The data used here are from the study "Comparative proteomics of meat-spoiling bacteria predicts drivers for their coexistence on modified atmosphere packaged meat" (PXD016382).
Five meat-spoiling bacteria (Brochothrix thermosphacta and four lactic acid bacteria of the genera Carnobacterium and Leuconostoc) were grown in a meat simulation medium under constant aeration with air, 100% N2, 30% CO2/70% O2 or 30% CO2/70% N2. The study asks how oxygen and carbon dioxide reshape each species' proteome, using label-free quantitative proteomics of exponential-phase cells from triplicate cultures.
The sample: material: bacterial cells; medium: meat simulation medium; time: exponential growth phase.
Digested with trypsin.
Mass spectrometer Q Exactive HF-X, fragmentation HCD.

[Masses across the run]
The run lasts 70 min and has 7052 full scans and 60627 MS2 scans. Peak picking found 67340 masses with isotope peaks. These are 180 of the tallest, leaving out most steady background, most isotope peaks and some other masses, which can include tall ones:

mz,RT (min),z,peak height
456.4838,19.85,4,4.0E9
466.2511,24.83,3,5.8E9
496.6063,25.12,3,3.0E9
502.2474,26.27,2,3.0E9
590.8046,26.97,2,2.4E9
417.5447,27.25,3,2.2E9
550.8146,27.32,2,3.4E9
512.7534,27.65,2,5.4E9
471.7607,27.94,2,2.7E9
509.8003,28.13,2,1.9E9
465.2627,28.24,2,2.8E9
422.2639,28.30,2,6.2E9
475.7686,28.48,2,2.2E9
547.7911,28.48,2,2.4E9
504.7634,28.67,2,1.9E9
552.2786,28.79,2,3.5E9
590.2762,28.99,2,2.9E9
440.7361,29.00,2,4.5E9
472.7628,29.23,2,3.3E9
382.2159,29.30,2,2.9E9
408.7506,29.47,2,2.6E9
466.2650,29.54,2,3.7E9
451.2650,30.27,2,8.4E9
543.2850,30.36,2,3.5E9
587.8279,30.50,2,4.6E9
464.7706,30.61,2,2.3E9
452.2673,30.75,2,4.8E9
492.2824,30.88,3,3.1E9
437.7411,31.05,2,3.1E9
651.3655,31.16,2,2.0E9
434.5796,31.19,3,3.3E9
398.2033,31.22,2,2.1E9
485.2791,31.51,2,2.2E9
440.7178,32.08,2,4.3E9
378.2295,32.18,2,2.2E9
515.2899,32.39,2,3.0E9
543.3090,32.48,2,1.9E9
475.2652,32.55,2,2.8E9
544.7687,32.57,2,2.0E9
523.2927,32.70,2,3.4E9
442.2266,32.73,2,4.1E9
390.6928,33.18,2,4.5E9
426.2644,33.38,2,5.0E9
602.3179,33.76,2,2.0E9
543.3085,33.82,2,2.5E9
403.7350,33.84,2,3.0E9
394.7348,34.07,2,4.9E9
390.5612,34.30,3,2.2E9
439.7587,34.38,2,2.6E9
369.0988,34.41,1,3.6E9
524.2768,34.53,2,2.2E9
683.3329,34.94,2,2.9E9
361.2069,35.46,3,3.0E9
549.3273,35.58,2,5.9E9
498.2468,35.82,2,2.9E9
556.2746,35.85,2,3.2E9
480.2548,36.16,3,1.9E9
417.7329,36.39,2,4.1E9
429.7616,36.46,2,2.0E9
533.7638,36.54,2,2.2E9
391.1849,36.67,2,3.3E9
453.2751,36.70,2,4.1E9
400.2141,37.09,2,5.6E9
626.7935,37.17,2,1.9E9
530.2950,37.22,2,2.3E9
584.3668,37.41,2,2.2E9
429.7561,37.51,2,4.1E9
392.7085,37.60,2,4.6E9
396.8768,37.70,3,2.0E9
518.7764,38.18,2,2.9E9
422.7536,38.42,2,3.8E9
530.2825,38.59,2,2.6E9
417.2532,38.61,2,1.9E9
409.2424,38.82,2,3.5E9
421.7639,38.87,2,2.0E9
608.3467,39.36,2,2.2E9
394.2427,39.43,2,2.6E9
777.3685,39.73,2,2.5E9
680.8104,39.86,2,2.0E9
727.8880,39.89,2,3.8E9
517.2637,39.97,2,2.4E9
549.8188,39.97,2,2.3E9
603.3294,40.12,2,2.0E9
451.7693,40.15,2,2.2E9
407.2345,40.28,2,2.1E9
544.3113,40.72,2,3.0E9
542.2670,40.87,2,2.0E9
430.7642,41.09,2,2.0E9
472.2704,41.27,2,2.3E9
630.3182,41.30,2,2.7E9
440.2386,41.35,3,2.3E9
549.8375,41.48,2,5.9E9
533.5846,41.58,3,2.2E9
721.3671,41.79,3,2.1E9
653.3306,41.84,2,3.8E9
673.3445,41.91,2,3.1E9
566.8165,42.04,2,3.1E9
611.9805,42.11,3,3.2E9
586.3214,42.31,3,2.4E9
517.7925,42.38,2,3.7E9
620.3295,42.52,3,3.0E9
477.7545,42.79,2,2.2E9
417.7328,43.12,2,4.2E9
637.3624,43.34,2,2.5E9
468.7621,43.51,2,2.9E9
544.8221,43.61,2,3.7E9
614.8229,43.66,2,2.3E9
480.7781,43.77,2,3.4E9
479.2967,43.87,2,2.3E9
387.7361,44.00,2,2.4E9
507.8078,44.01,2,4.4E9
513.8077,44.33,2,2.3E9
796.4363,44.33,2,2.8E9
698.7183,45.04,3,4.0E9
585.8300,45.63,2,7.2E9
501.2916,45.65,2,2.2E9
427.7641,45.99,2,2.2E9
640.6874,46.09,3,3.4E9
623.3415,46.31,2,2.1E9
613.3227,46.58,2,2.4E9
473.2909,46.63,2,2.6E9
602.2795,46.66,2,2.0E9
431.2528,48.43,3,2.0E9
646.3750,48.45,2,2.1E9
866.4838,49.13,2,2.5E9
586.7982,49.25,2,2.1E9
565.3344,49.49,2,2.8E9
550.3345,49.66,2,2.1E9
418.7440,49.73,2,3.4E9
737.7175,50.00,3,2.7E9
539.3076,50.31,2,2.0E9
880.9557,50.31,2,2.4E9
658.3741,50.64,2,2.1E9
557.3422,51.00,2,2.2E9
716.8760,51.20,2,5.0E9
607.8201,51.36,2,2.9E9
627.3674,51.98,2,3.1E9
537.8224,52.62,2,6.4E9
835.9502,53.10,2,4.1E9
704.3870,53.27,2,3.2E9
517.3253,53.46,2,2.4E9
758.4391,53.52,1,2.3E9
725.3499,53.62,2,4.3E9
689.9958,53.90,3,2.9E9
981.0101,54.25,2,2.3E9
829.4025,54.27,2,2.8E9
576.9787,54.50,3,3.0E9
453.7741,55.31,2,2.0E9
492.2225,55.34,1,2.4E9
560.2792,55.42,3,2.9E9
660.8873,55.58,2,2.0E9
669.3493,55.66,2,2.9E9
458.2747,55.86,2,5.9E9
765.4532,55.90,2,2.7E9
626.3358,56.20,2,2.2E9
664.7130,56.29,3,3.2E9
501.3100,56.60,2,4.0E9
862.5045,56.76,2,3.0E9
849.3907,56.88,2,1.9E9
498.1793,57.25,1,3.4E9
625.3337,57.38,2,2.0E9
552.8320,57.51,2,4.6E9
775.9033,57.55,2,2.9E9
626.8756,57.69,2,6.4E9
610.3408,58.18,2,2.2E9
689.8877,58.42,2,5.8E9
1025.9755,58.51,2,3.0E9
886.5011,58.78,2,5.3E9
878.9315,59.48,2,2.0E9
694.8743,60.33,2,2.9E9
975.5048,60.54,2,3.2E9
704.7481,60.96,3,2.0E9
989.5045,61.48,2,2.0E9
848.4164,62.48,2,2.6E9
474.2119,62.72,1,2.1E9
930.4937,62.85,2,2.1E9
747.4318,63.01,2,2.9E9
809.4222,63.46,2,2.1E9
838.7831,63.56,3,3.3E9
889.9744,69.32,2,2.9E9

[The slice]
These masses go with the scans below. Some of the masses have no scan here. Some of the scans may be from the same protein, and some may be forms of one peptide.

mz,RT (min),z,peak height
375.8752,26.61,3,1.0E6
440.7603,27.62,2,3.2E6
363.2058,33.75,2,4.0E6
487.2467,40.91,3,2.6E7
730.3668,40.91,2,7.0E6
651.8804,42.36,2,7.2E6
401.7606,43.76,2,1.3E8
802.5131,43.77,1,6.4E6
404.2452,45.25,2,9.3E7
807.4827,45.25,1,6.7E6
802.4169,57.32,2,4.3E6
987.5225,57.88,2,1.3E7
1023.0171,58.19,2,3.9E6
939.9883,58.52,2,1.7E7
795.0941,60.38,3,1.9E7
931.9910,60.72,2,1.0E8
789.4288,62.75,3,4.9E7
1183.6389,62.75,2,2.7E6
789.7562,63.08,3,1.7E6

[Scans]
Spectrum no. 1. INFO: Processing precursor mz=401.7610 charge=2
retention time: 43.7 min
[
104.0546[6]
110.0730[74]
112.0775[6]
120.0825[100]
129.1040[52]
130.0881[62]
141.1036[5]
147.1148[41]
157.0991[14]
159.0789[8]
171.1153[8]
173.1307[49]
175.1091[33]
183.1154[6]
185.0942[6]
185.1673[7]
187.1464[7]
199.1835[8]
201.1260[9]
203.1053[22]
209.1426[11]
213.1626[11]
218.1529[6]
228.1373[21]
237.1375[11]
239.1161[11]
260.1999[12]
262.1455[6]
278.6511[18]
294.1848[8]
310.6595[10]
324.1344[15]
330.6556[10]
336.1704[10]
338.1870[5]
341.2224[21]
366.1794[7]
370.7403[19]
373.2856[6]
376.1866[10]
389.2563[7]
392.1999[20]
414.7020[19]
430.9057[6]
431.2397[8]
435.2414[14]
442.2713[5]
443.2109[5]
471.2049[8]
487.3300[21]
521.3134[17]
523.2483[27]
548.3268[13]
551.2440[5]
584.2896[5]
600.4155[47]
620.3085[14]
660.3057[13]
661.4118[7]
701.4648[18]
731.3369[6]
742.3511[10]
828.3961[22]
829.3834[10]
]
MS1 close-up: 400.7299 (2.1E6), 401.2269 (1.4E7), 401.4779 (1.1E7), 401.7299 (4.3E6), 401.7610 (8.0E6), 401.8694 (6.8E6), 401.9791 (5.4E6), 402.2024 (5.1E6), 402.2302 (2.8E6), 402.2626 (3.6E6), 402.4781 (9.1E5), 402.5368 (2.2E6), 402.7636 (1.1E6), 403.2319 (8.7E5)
Candidate peptides:
  TTINLLK, 99%
Labelled peaks: y1-H2O (129.10) | y1-NH3 (130.09) | y1 (147.11) | a2 (175.11) | b2-H2O (185.09) | b2 (203.11) | y2 (260.20) | internal INL (341.22) | y3 (373.29) | internal TINL (442.27) | y4 (487.33) | y5 (600.42) | y6 (701.46)

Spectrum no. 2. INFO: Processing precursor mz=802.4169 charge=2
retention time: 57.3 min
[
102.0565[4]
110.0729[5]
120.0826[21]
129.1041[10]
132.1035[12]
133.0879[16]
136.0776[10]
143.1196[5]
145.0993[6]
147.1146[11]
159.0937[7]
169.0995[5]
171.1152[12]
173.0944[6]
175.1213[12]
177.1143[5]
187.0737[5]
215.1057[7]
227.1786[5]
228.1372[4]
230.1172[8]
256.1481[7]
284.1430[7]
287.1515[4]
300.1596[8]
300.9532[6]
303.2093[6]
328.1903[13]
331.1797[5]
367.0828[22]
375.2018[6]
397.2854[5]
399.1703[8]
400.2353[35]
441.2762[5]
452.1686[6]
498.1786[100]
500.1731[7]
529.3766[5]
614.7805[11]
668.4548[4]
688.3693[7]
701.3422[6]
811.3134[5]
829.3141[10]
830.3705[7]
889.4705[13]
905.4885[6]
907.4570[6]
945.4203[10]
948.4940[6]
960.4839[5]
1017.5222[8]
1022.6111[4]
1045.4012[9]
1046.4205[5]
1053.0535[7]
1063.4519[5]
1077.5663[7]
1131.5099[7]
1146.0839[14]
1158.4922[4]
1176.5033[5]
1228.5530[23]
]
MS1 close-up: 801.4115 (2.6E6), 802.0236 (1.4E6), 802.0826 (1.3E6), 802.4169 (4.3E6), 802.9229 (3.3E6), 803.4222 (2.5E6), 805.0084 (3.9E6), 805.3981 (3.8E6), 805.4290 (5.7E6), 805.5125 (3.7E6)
Candidate peptides: unidentified

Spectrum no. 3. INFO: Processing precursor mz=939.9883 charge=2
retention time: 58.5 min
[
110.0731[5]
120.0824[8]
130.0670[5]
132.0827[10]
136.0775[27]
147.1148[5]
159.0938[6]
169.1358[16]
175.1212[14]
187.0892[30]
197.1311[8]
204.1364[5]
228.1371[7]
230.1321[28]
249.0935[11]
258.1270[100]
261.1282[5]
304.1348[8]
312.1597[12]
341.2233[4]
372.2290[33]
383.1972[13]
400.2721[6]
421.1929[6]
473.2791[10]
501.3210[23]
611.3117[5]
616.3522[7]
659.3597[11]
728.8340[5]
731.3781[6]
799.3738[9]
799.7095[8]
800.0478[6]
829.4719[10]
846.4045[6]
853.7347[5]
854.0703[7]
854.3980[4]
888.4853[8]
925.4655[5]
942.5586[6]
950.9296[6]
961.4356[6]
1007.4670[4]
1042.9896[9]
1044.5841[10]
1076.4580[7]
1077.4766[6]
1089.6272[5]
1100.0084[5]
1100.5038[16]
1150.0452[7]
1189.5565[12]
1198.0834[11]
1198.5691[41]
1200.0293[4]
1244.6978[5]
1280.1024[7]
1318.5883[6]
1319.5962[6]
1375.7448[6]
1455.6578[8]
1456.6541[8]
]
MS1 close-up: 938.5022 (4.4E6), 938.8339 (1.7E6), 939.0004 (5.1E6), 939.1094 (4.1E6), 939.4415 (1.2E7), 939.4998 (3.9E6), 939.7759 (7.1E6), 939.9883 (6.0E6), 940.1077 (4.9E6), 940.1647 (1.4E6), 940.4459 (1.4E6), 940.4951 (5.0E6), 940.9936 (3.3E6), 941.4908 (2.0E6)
Candidate peptides:
  M[Oxidation]TLDNAQFLGIWTPAGK, 99%
Labelled peaks: imm F (120.08) | y1 (147.11) | imm W (159.09) | y2 (204.14) | b2 (249.09) | y4 (372.23) | y5 (473.28) | y6 (659.36) | y8 (829.47) | y9 (942.56) | y10 (1089.63)
Looks chimeric with: SIM[Oxidation]GVMSLGVGQGADVTIK, charge 2, m/z 940.00; its peaks: y9 (888.49) | y11 (1044.58) | y13 (1244.70) | y14 (1375.74)

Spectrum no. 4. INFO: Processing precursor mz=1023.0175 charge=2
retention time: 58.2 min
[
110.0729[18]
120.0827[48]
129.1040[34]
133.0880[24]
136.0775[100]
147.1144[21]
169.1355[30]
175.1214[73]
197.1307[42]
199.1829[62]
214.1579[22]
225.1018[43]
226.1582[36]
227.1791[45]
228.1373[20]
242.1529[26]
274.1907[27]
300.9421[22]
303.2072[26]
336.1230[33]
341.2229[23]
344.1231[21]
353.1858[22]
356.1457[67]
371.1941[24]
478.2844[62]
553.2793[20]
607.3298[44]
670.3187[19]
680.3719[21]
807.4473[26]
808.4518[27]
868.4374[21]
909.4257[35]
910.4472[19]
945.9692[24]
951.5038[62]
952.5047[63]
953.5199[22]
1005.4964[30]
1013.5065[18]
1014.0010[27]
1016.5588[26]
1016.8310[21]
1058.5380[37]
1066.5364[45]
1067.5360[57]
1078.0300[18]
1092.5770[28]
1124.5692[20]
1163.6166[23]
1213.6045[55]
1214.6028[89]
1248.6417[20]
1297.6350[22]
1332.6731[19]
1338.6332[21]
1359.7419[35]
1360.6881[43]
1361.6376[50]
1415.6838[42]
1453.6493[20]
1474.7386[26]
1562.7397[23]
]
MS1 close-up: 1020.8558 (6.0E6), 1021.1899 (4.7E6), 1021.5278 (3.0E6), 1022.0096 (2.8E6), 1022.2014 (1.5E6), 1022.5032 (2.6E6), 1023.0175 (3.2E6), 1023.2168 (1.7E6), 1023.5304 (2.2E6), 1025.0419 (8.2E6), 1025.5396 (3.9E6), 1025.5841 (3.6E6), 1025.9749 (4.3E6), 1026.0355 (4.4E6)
Candidate peptides:
  VLDNKMMFDGSSIEGFVR, 90%
Labelled peaks: imm F (120.08) | y1 (175.12) | y2 (274.19) | y4 (478.28) | y5 (607.33) | y7 (807.45) | y7 M+1 (808.45) | y9 (951.50) | y9 M+1 (952.50) | precursor-H2O++ (1014.00) | y10 (1066.54) | y10 M+1 (1067.54) | y11 (1213.60)

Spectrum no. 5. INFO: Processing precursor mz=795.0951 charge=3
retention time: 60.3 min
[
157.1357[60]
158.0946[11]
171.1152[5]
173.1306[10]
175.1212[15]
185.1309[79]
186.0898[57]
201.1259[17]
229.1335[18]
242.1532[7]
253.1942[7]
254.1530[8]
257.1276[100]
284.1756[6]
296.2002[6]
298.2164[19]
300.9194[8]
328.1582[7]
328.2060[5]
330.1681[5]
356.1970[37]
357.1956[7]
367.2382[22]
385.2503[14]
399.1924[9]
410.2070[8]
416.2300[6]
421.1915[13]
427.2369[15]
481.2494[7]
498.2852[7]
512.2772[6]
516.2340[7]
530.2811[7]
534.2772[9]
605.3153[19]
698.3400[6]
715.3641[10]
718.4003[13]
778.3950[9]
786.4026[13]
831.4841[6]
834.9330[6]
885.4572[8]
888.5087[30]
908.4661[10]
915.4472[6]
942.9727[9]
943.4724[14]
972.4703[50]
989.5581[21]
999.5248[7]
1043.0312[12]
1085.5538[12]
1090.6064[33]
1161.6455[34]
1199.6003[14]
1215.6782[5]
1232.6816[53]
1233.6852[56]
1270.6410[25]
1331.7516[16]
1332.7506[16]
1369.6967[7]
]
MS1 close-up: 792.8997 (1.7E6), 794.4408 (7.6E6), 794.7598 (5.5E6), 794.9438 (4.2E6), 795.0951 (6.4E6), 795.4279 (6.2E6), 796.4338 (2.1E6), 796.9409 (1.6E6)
Candidate peptides:
  ALLSLDTIDAVANIGEAGNM[Oxidation]LHK at M+1, 99%
Labelled peaks: a2 (157.14) | b2 (185.13) | internal AVA (242.15) | y2 (284.18) | b3 (298.22) | internal LDT (330.17) | internal AVAN (356.20) | b4-H2O (367.24) | b4 (385.25) | y10-H2O++ (534.28) | y6-NH3 (698.34) | y6 (715.36) | y15++ (778.40) | y7 (786.40) | y16++ (834.93) | y17++ (885.46) | y9-CH4SO (908.47) | y8 (915.45) | y18++ (942.97) | y18++ M+1 (943.47) | y9 (972.47) | y20++ (1043.03) | y10 (1085.55) | y11 (1199.60) | y12 (1270.64) | y13 (1369.70)

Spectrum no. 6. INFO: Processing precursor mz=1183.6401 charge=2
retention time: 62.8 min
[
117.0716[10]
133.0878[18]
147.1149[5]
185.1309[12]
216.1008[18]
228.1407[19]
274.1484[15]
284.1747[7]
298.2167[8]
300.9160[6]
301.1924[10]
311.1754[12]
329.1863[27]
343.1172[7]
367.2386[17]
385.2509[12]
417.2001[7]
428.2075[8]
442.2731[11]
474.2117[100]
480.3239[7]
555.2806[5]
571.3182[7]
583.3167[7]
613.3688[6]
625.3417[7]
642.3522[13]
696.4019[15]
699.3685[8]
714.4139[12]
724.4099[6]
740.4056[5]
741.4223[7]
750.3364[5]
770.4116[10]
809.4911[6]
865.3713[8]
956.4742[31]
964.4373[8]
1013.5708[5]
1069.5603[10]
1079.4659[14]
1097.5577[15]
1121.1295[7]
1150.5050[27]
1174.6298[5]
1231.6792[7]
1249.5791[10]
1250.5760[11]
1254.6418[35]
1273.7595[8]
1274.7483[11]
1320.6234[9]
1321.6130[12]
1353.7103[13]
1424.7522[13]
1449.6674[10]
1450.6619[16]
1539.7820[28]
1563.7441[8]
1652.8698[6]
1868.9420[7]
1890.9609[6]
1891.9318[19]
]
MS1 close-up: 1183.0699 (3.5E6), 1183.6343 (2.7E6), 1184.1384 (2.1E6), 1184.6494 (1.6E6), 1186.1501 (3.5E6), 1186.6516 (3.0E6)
Candidate peptides:
  ALLSLDTIDAVANIGEAGNMLHK, 99%
Labelled peaks: y1 (147.11) | b2 (185.13) | y2 (284.17) | b3 (298.22) | b4-H2O (367.24) | b4 (385.25) | b5-H2O (480.32) | b6 (613.37) | y5 (642.35) | b7-H2O (696.40) | y6 (699.37) | b7 (714.41) | y7 (770.41) | b8-H2O (809.49) | y9 (956.47) | b10 (1013.57) | y10 (1069.56) | precursor-H2O++ (1174.63) | y12 (1254.64) | y13 (1353.71) | y14 (1424.75) | y15 (1539.78) | y16 (1652.87) | y18 (1868.94)

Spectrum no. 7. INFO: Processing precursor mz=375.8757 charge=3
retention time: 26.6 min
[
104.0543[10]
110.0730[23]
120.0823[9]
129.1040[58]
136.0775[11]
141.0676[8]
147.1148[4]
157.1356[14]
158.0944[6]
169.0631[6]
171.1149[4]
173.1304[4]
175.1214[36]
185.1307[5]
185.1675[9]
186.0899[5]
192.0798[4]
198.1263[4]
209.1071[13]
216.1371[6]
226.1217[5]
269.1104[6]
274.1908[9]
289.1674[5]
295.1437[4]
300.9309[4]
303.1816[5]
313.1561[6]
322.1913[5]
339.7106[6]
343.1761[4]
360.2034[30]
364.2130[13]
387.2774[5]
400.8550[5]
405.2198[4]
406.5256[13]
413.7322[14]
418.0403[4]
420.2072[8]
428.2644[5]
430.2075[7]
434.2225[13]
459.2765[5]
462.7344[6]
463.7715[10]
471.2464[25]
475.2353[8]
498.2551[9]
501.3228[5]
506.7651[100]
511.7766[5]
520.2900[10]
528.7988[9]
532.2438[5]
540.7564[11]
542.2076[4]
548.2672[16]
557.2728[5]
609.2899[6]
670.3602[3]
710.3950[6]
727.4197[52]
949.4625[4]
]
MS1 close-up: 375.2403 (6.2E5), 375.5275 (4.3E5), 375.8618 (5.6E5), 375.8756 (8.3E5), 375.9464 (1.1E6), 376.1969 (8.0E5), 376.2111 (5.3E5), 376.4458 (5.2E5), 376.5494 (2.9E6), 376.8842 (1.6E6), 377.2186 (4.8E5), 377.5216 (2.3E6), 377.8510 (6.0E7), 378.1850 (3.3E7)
Candidate peptides: unknown

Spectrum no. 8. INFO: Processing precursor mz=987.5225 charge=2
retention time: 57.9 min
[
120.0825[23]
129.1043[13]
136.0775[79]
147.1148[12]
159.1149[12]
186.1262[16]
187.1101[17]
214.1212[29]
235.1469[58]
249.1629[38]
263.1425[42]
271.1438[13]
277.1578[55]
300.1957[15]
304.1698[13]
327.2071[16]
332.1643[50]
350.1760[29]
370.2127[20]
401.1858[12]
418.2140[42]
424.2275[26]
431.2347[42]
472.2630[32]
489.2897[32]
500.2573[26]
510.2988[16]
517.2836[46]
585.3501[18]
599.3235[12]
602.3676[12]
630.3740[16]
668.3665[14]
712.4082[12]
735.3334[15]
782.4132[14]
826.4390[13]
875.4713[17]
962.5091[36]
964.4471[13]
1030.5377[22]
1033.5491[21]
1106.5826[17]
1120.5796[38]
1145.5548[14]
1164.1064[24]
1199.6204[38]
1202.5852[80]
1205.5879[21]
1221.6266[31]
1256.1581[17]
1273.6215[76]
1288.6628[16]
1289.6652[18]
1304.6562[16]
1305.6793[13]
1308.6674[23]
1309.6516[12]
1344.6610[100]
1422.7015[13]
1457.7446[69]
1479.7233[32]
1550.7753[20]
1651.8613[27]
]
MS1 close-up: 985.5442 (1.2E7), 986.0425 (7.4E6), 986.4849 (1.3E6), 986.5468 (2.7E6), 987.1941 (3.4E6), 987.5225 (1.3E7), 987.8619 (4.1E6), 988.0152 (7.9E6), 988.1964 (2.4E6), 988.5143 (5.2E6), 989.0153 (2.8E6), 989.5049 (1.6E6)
Candidate peptides:
  FGVNVLAAGDTFNGTYSLK, 90%
Labelled peaks: imm F (120.08) | y1-H2O (129.10) | imm Y (136.08) | y1 (147.11) | internal GVN (271.14) | b3 (304.17) | internal NVL (327.21) | internal GVNV (370.21) | b4-NH3 (401.19) | b4 (418.21) | a5 (489.29) | b5-NH3 (500.26) | y4 (510.30) | b5 (517.28) | b6 (630.37) | y6 (668.37) | y7 (782.41) | y9 (1030.54) | y10 (1145.55) | y11 (1202.59) | y12 (1273.62) | y13 (1344.66) | y14 (1457.74)

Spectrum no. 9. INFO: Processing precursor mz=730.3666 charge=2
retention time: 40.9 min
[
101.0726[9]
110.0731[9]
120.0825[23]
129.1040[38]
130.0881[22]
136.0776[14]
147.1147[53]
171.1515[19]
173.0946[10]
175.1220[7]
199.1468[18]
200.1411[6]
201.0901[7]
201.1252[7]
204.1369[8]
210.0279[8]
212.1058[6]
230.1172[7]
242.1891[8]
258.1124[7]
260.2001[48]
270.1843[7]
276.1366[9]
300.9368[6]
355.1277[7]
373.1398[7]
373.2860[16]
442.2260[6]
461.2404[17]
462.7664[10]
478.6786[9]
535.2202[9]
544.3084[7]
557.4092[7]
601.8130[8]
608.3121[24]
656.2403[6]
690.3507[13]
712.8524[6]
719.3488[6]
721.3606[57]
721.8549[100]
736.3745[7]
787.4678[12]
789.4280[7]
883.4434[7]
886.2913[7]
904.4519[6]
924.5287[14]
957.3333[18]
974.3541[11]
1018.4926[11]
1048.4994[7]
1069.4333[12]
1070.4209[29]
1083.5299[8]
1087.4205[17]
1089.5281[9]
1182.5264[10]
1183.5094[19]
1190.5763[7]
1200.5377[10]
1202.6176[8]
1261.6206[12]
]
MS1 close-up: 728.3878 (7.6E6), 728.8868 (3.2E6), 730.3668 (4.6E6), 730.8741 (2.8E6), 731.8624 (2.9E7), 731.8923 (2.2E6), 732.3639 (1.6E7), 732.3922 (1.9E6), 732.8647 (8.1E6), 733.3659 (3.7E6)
Candidate peptides:
  QEDYHDDAIILK, 99%
Labelled peaks: a1 (101.07) | imm H (110.07) | y1-H2O (129.10) | y1-NH3 (130.09) | imm Y (136.08) | y1 (147.11) | a2 (230.12) | y2-H2O (242.19) | b2 (258.11) | y2 (260.20) | b3-H2O (355.13) | b3 (373.14) | y3 (373.29) | y8++ (462.77) | b8-H2O++ (478.68) | b9-H2O++ (535.22) | y5 (557.41) | y10++ (601.81) | b5-NH3 (656.24) | precursor-H2O++ (721.36) | precursor-NH3++ (721.85) | y7 (787.47) | b7-NH3 (886.29) | y8 (924.53) | b8-NH3 (957.33) | b8 (974.35) | b9-H2O (1069.43) | b9-NH3 (1070.42) | b10-H2O (1182.53) | b10-NH3 (1183.51) | b10 (1200.54) | y10 (1202.62)

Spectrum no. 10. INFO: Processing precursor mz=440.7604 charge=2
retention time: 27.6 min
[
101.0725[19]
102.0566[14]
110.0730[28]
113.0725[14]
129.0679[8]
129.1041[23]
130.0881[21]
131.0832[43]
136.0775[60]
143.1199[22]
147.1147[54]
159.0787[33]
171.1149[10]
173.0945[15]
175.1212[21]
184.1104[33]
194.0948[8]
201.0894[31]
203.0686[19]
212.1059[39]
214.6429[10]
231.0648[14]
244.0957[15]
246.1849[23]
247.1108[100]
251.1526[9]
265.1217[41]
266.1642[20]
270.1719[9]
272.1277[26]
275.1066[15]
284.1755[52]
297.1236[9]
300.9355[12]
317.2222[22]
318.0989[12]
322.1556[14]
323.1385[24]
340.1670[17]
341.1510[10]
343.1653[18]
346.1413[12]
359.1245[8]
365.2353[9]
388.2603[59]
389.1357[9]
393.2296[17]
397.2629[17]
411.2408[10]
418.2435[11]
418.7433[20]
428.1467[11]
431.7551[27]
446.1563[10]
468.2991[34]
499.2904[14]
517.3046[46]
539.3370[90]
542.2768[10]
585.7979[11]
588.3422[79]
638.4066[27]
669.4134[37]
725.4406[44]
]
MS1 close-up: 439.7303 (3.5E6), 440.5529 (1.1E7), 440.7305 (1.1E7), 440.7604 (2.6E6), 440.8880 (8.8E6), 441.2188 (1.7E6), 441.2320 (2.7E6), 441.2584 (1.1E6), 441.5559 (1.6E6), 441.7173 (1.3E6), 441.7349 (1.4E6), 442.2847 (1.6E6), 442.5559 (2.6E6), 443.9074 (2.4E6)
Candidate peptides: not identified

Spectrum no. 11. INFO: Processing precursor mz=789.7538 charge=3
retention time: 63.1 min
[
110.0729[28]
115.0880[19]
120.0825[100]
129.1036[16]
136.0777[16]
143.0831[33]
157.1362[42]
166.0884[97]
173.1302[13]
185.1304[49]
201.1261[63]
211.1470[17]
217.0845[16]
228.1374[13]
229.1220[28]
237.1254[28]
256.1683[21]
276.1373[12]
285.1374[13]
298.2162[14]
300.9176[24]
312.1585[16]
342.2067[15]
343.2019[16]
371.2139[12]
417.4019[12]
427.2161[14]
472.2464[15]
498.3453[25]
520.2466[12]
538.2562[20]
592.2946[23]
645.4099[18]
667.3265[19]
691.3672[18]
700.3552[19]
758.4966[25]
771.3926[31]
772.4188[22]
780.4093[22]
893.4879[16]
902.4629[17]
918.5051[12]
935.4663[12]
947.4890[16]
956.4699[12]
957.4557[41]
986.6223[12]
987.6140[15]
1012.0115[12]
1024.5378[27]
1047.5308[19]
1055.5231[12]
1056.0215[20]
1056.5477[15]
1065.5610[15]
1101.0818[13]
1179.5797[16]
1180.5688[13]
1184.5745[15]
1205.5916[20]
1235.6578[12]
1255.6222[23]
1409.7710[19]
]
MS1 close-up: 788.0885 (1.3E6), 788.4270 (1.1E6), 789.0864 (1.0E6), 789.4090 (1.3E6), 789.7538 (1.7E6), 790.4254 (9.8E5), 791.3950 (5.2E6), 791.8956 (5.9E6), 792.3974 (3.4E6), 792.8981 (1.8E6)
Compared with scan 6, the neutral mass is about 0.97 Da heavier. Shared peaks include that scan's b2 and b3. Moved by the same mass: that scan's y6 to 700.36, y7 to 771.39, y9 to 957.46, y12 to 1255.62.
Candidate peptides:
  ALLSLDTIDAVANIGEAGN[Deamidated]MLHK, 70%
  something unlisted, 30%
Labelled peaks: imm H (110.07) | y1-H2O (129.10) | a2 (157.14) | b2 (185.13) | b3 (298.22) | y6 (700.36) | y7 (771.39) | y18++ (935.47) | y9 (957.46) | y11 (1184.57) | y12 (1255.62)

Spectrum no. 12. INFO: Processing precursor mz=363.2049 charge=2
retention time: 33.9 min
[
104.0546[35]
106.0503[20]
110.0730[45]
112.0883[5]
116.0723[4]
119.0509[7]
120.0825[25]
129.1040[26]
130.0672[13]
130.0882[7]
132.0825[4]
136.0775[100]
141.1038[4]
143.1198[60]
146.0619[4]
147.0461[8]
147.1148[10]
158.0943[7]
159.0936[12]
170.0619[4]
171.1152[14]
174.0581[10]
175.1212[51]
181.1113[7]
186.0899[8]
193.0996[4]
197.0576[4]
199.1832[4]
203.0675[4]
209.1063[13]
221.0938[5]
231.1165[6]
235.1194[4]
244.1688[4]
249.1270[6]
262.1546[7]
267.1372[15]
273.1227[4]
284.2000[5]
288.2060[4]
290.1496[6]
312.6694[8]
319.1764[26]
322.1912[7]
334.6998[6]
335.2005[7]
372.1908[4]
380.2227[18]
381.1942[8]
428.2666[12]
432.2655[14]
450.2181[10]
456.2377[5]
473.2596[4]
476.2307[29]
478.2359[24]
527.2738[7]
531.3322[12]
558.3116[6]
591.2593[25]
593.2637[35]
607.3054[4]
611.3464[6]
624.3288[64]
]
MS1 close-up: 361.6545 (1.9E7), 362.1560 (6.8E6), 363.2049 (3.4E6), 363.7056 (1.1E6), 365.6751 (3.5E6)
Candidate peptides: unknown

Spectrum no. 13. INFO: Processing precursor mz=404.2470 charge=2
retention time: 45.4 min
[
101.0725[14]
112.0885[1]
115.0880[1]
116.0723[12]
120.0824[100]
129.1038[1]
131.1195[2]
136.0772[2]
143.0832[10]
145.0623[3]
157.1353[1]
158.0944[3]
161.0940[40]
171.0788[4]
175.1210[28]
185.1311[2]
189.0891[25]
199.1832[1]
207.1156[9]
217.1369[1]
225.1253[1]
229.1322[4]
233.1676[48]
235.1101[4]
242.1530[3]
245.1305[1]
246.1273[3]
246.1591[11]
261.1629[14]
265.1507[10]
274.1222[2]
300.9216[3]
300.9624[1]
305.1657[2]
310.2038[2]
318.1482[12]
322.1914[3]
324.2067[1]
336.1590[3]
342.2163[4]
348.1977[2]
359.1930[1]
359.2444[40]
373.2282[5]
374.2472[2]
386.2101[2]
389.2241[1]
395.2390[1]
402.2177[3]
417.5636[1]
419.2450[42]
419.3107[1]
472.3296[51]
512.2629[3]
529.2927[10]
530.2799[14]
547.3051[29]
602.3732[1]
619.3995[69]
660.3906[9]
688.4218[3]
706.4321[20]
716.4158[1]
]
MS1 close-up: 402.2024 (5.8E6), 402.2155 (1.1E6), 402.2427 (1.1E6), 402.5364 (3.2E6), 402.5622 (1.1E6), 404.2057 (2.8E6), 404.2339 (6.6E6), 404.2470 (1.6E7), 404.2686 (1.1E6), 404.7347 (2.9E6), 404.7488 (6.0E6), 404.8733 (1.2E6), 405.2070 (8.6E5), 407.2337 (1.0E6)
Candidate peptides:
  TSFLLAR, 99%
Labelled peaks: imm R-NH3 (112.09) | imm F (120.08) | internal LA-CO (157.14) | y1-NH3 (158.09) | a2 (161.09) | b2-H2O (171.08) | y1 (175.12) | internal LA (185.13) | b2 (189.09) | internal SF-CO (207.12) | y2-NH3 (229.13) | internal FL-CO (233.17) | internal SF (235.11) | y2 (246.16) | internal FL (261.16) | y5++ (310.20) | b3-H2O (318.15) | b3 (336.16) | y3-NH3 (342.22) | internal SFL (348.20) | y3 (359.24) | internal FLL (374.25) | precursor-H2O++ (395.24) | y4 (472.33) | y5-NH3 (602.37) | y5 (619.40) | y6-H2O (688.42) | y6 (706.43)

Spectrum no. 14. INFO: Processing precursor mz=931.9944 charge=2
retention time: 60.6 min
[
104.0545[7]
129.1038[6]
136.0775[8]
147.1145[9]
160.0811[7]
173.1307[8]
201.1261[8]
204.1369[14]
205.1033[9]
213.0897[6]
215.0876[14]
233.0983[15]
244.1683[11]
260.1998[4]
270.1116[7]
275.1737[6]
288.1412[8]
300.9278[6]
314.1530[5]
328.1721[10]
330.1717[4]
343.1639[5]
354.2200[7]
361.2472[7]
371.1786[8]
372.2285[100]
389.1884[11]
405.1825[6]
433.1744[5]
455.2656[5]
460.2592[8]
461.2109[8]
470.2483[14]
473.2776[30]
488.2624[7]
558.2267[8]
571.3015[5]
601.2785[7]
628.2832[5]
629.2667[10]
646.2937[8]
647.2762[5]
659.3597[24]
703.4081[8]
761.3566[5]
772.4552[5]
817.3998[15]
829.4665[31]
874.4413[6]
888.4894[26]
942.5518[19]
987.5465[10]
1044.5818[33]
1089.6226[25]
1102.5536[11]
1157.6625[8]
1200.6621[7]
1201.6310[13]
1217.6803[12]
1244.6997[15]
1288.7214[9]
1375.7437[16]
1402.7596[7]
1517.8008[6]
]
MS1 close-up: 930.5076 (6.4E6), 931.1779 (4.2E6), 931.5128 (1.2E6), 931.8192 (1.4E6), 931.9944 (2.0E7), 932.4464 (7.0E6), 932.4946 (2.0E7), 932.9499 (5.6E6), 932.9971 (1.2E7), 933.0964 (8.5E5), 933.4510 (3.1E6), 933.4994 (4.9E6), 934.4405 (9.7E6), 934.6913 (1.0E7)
Against scan 3, this peptide measures about 15.99 Da lighter. The peaks in common include that scan's y1, y2, y4, y5, y6, y8, y9 and y10. Moved by the same mass: scan 3's b2 to 233.10.
Candidate peptides:
  MTLDNAQFLGIWTPAGK, 90%
Labelled peaks: imm M (104.05) | y1-H2O (129.10) | y1 (147.11) | y2 (204.14) | a2 (205.10) | b2-H2O (215.09) | b2 (233.10) | y3 (275.17) | b3-H2O (328.17) | internal TLD (330.17) | internal LDN (343.16) | y4-H2O (354.22) | y4 (372.23) | y5-H2O (455.27) | internal AQFL (460.26) | b4 (461.21) | y5 (473.28) | b5-NH3 (558.23) | b6-H2O (628.28) | b6-NH3 (629.27) | b6 (646.29) | y6 (659.36) | y8 (829.47) | y9 (942.55) | y10 (1089.62) | y11-NH3 (1200.66) | y11 (1217.68) | y12 (1288.72) | y13 (1402.76) | y14 (1517.80)
Looks chimeric with: SIMGVMSLGVGQGADVTIK, charge 2, m/z 932.00; its peaks: b2 (201.13) | y2 (260.20) | y3 (361.25) | b4 (389.19) | b5 (488.26) | y7 (703.41) | y9 (888.49) | y11 (1044.58) | y12 (1157.66) | y13 (1244.70) | y14 (1375.74)

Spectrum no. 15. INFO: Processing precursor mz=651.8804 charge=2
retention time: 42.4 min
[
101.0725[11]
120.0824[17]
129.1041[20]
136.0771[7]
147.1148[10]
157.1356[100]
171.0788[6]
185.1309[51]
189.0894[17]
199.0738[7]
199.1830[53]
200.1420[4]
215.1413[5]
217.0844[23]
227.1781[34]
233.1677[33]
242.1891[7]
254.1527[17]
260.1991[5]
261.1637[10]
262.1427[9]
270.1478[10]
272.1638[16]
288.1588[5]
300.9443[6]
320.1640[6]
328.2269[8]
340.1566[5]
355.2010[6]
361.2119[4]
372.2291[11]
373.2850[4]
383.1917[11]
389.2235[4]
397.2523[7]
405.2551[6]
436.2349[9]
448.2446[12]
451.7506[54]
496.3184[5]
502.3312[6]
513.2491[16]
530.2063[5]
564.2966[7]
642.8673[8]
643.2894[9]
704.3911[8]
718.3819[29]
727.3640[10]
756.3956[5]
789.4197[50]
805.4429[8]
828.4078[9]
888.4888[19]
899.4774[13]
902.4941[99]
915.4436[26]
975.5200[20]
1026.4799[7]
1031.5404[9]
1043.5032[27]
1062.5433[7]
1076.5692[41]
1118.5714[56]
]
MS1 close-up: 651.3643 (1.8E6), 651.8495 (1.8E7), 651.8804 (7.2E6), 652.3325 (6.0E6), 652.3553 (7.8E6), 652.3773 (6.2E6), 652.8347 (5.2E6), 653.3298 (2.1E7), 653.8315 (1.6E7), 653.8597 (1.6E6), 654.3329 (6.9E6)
Candidate peptides:
  LLTSVAGNVSVDK, 90%
Labelled peaks: y1-H2O (129.10) | y1 (147.11) | a2 (199.18) | b2 (227.18) | y2 (262.14) | internal TSV-H2O (270.15) | internal TSV (288.16) | b3 (328.23) | y3 (361.21) | b4-H2O (397.25) | y9-NH3++ (436.23) | y4 (448.24) | b5-H2O (496.32) | precursor-H2O++ (642.87) | y7 (718.38) | y8 (789.42) | y9 (888.49) | y10 (975.52) | y11 (1076.57)
Looks chimeric with: AISEPTSDEILK, charge 2, m/z 651.85; its peaks: b2 (185.13) | y2 (260.20) | b3 (272.16) | y3 (373.29) | y4 (502.33) | y6 (704.39) | y7 (805.44) | y8 (902.49) | y9 (1031.54) | b10 (1043.50) | y10 (1118.57)

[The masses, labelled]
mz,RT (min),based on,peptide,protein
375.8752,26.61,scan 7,not assigned,-
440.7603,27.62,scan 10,not assigned,-
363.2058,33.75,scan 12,not assigned,-
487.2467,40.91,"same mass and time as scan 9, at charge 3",QEDYHDDAIILK,Aldose 1-epimerase family protein (A0AB35FZJ9)
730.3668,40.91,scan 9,QEDYHDDAIILK,Aldose 1-epimerase family protein (A0AB35FZJ9)
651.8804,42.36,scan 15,LLTSVAGNVSVDK,rihC
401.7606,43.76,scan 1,TTINLLK,rihC
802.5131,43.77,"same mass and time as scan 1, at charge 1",TTINLLK,rihC
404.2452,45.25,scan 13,TSFLLAR,Aldose 1-epimerase family protein (A0AB35FZJ9)
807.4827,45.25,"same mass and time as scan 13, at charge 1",TSFLLAR,Aldose 1-epimerase family protein (A0AB35FZJ9)
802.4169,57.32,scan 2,not assigned,-
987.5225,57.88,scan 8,FGVNVLAAGDTFNGTYSLK,Aldose 1-epimerase family protein (A0AB35FZJ9)
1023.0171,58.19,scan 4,VLDNKMMFDGSSIEGFVR,glnA
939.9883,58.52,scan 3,M[Oxidation]TLDNAQFLGIWTPAGK,Aldose 1-epimerase family protein (A0AB35FZJ9)
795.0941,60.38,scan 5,ALLSLDTIDAVANIGEAGNM[Oxidation]LHK at M+1,rihC
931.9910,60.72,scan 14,MTLDNAQFLGIWTPAGK,Aldose 1-epimerase family protein (A0AB35FZJ9)
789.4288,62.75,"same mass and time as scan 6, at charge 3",ALLSLDTIDAVANIGEAGNMLHK,rihC
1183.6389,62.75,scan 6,ALLSLDTIDAVANIGEAGNMLHK,rihC
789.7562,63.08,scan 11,ALLSLDTIDAVANIGEAGN[Deamidated]MLHK (uncertain),"rihC, if the peptide is right"

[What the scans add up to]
- Scans 1, 5, 6 and 15: 3 peptides of Ribonucleoside hydrolase RihC (rihC, A0AB35FYY5). These scans cover residues 31-50 and 194-216 of its 310 residues. Scan 11 may belong here too.
- Scans 3, 8, 9, 13 and 14: 4 peptides of Aldose 1-epimerase family protein (KII88_06320, A0AB35FZJ9). These scans cover residues 197-208, 214-220, 229-245 and 272-290 of its 292 residues.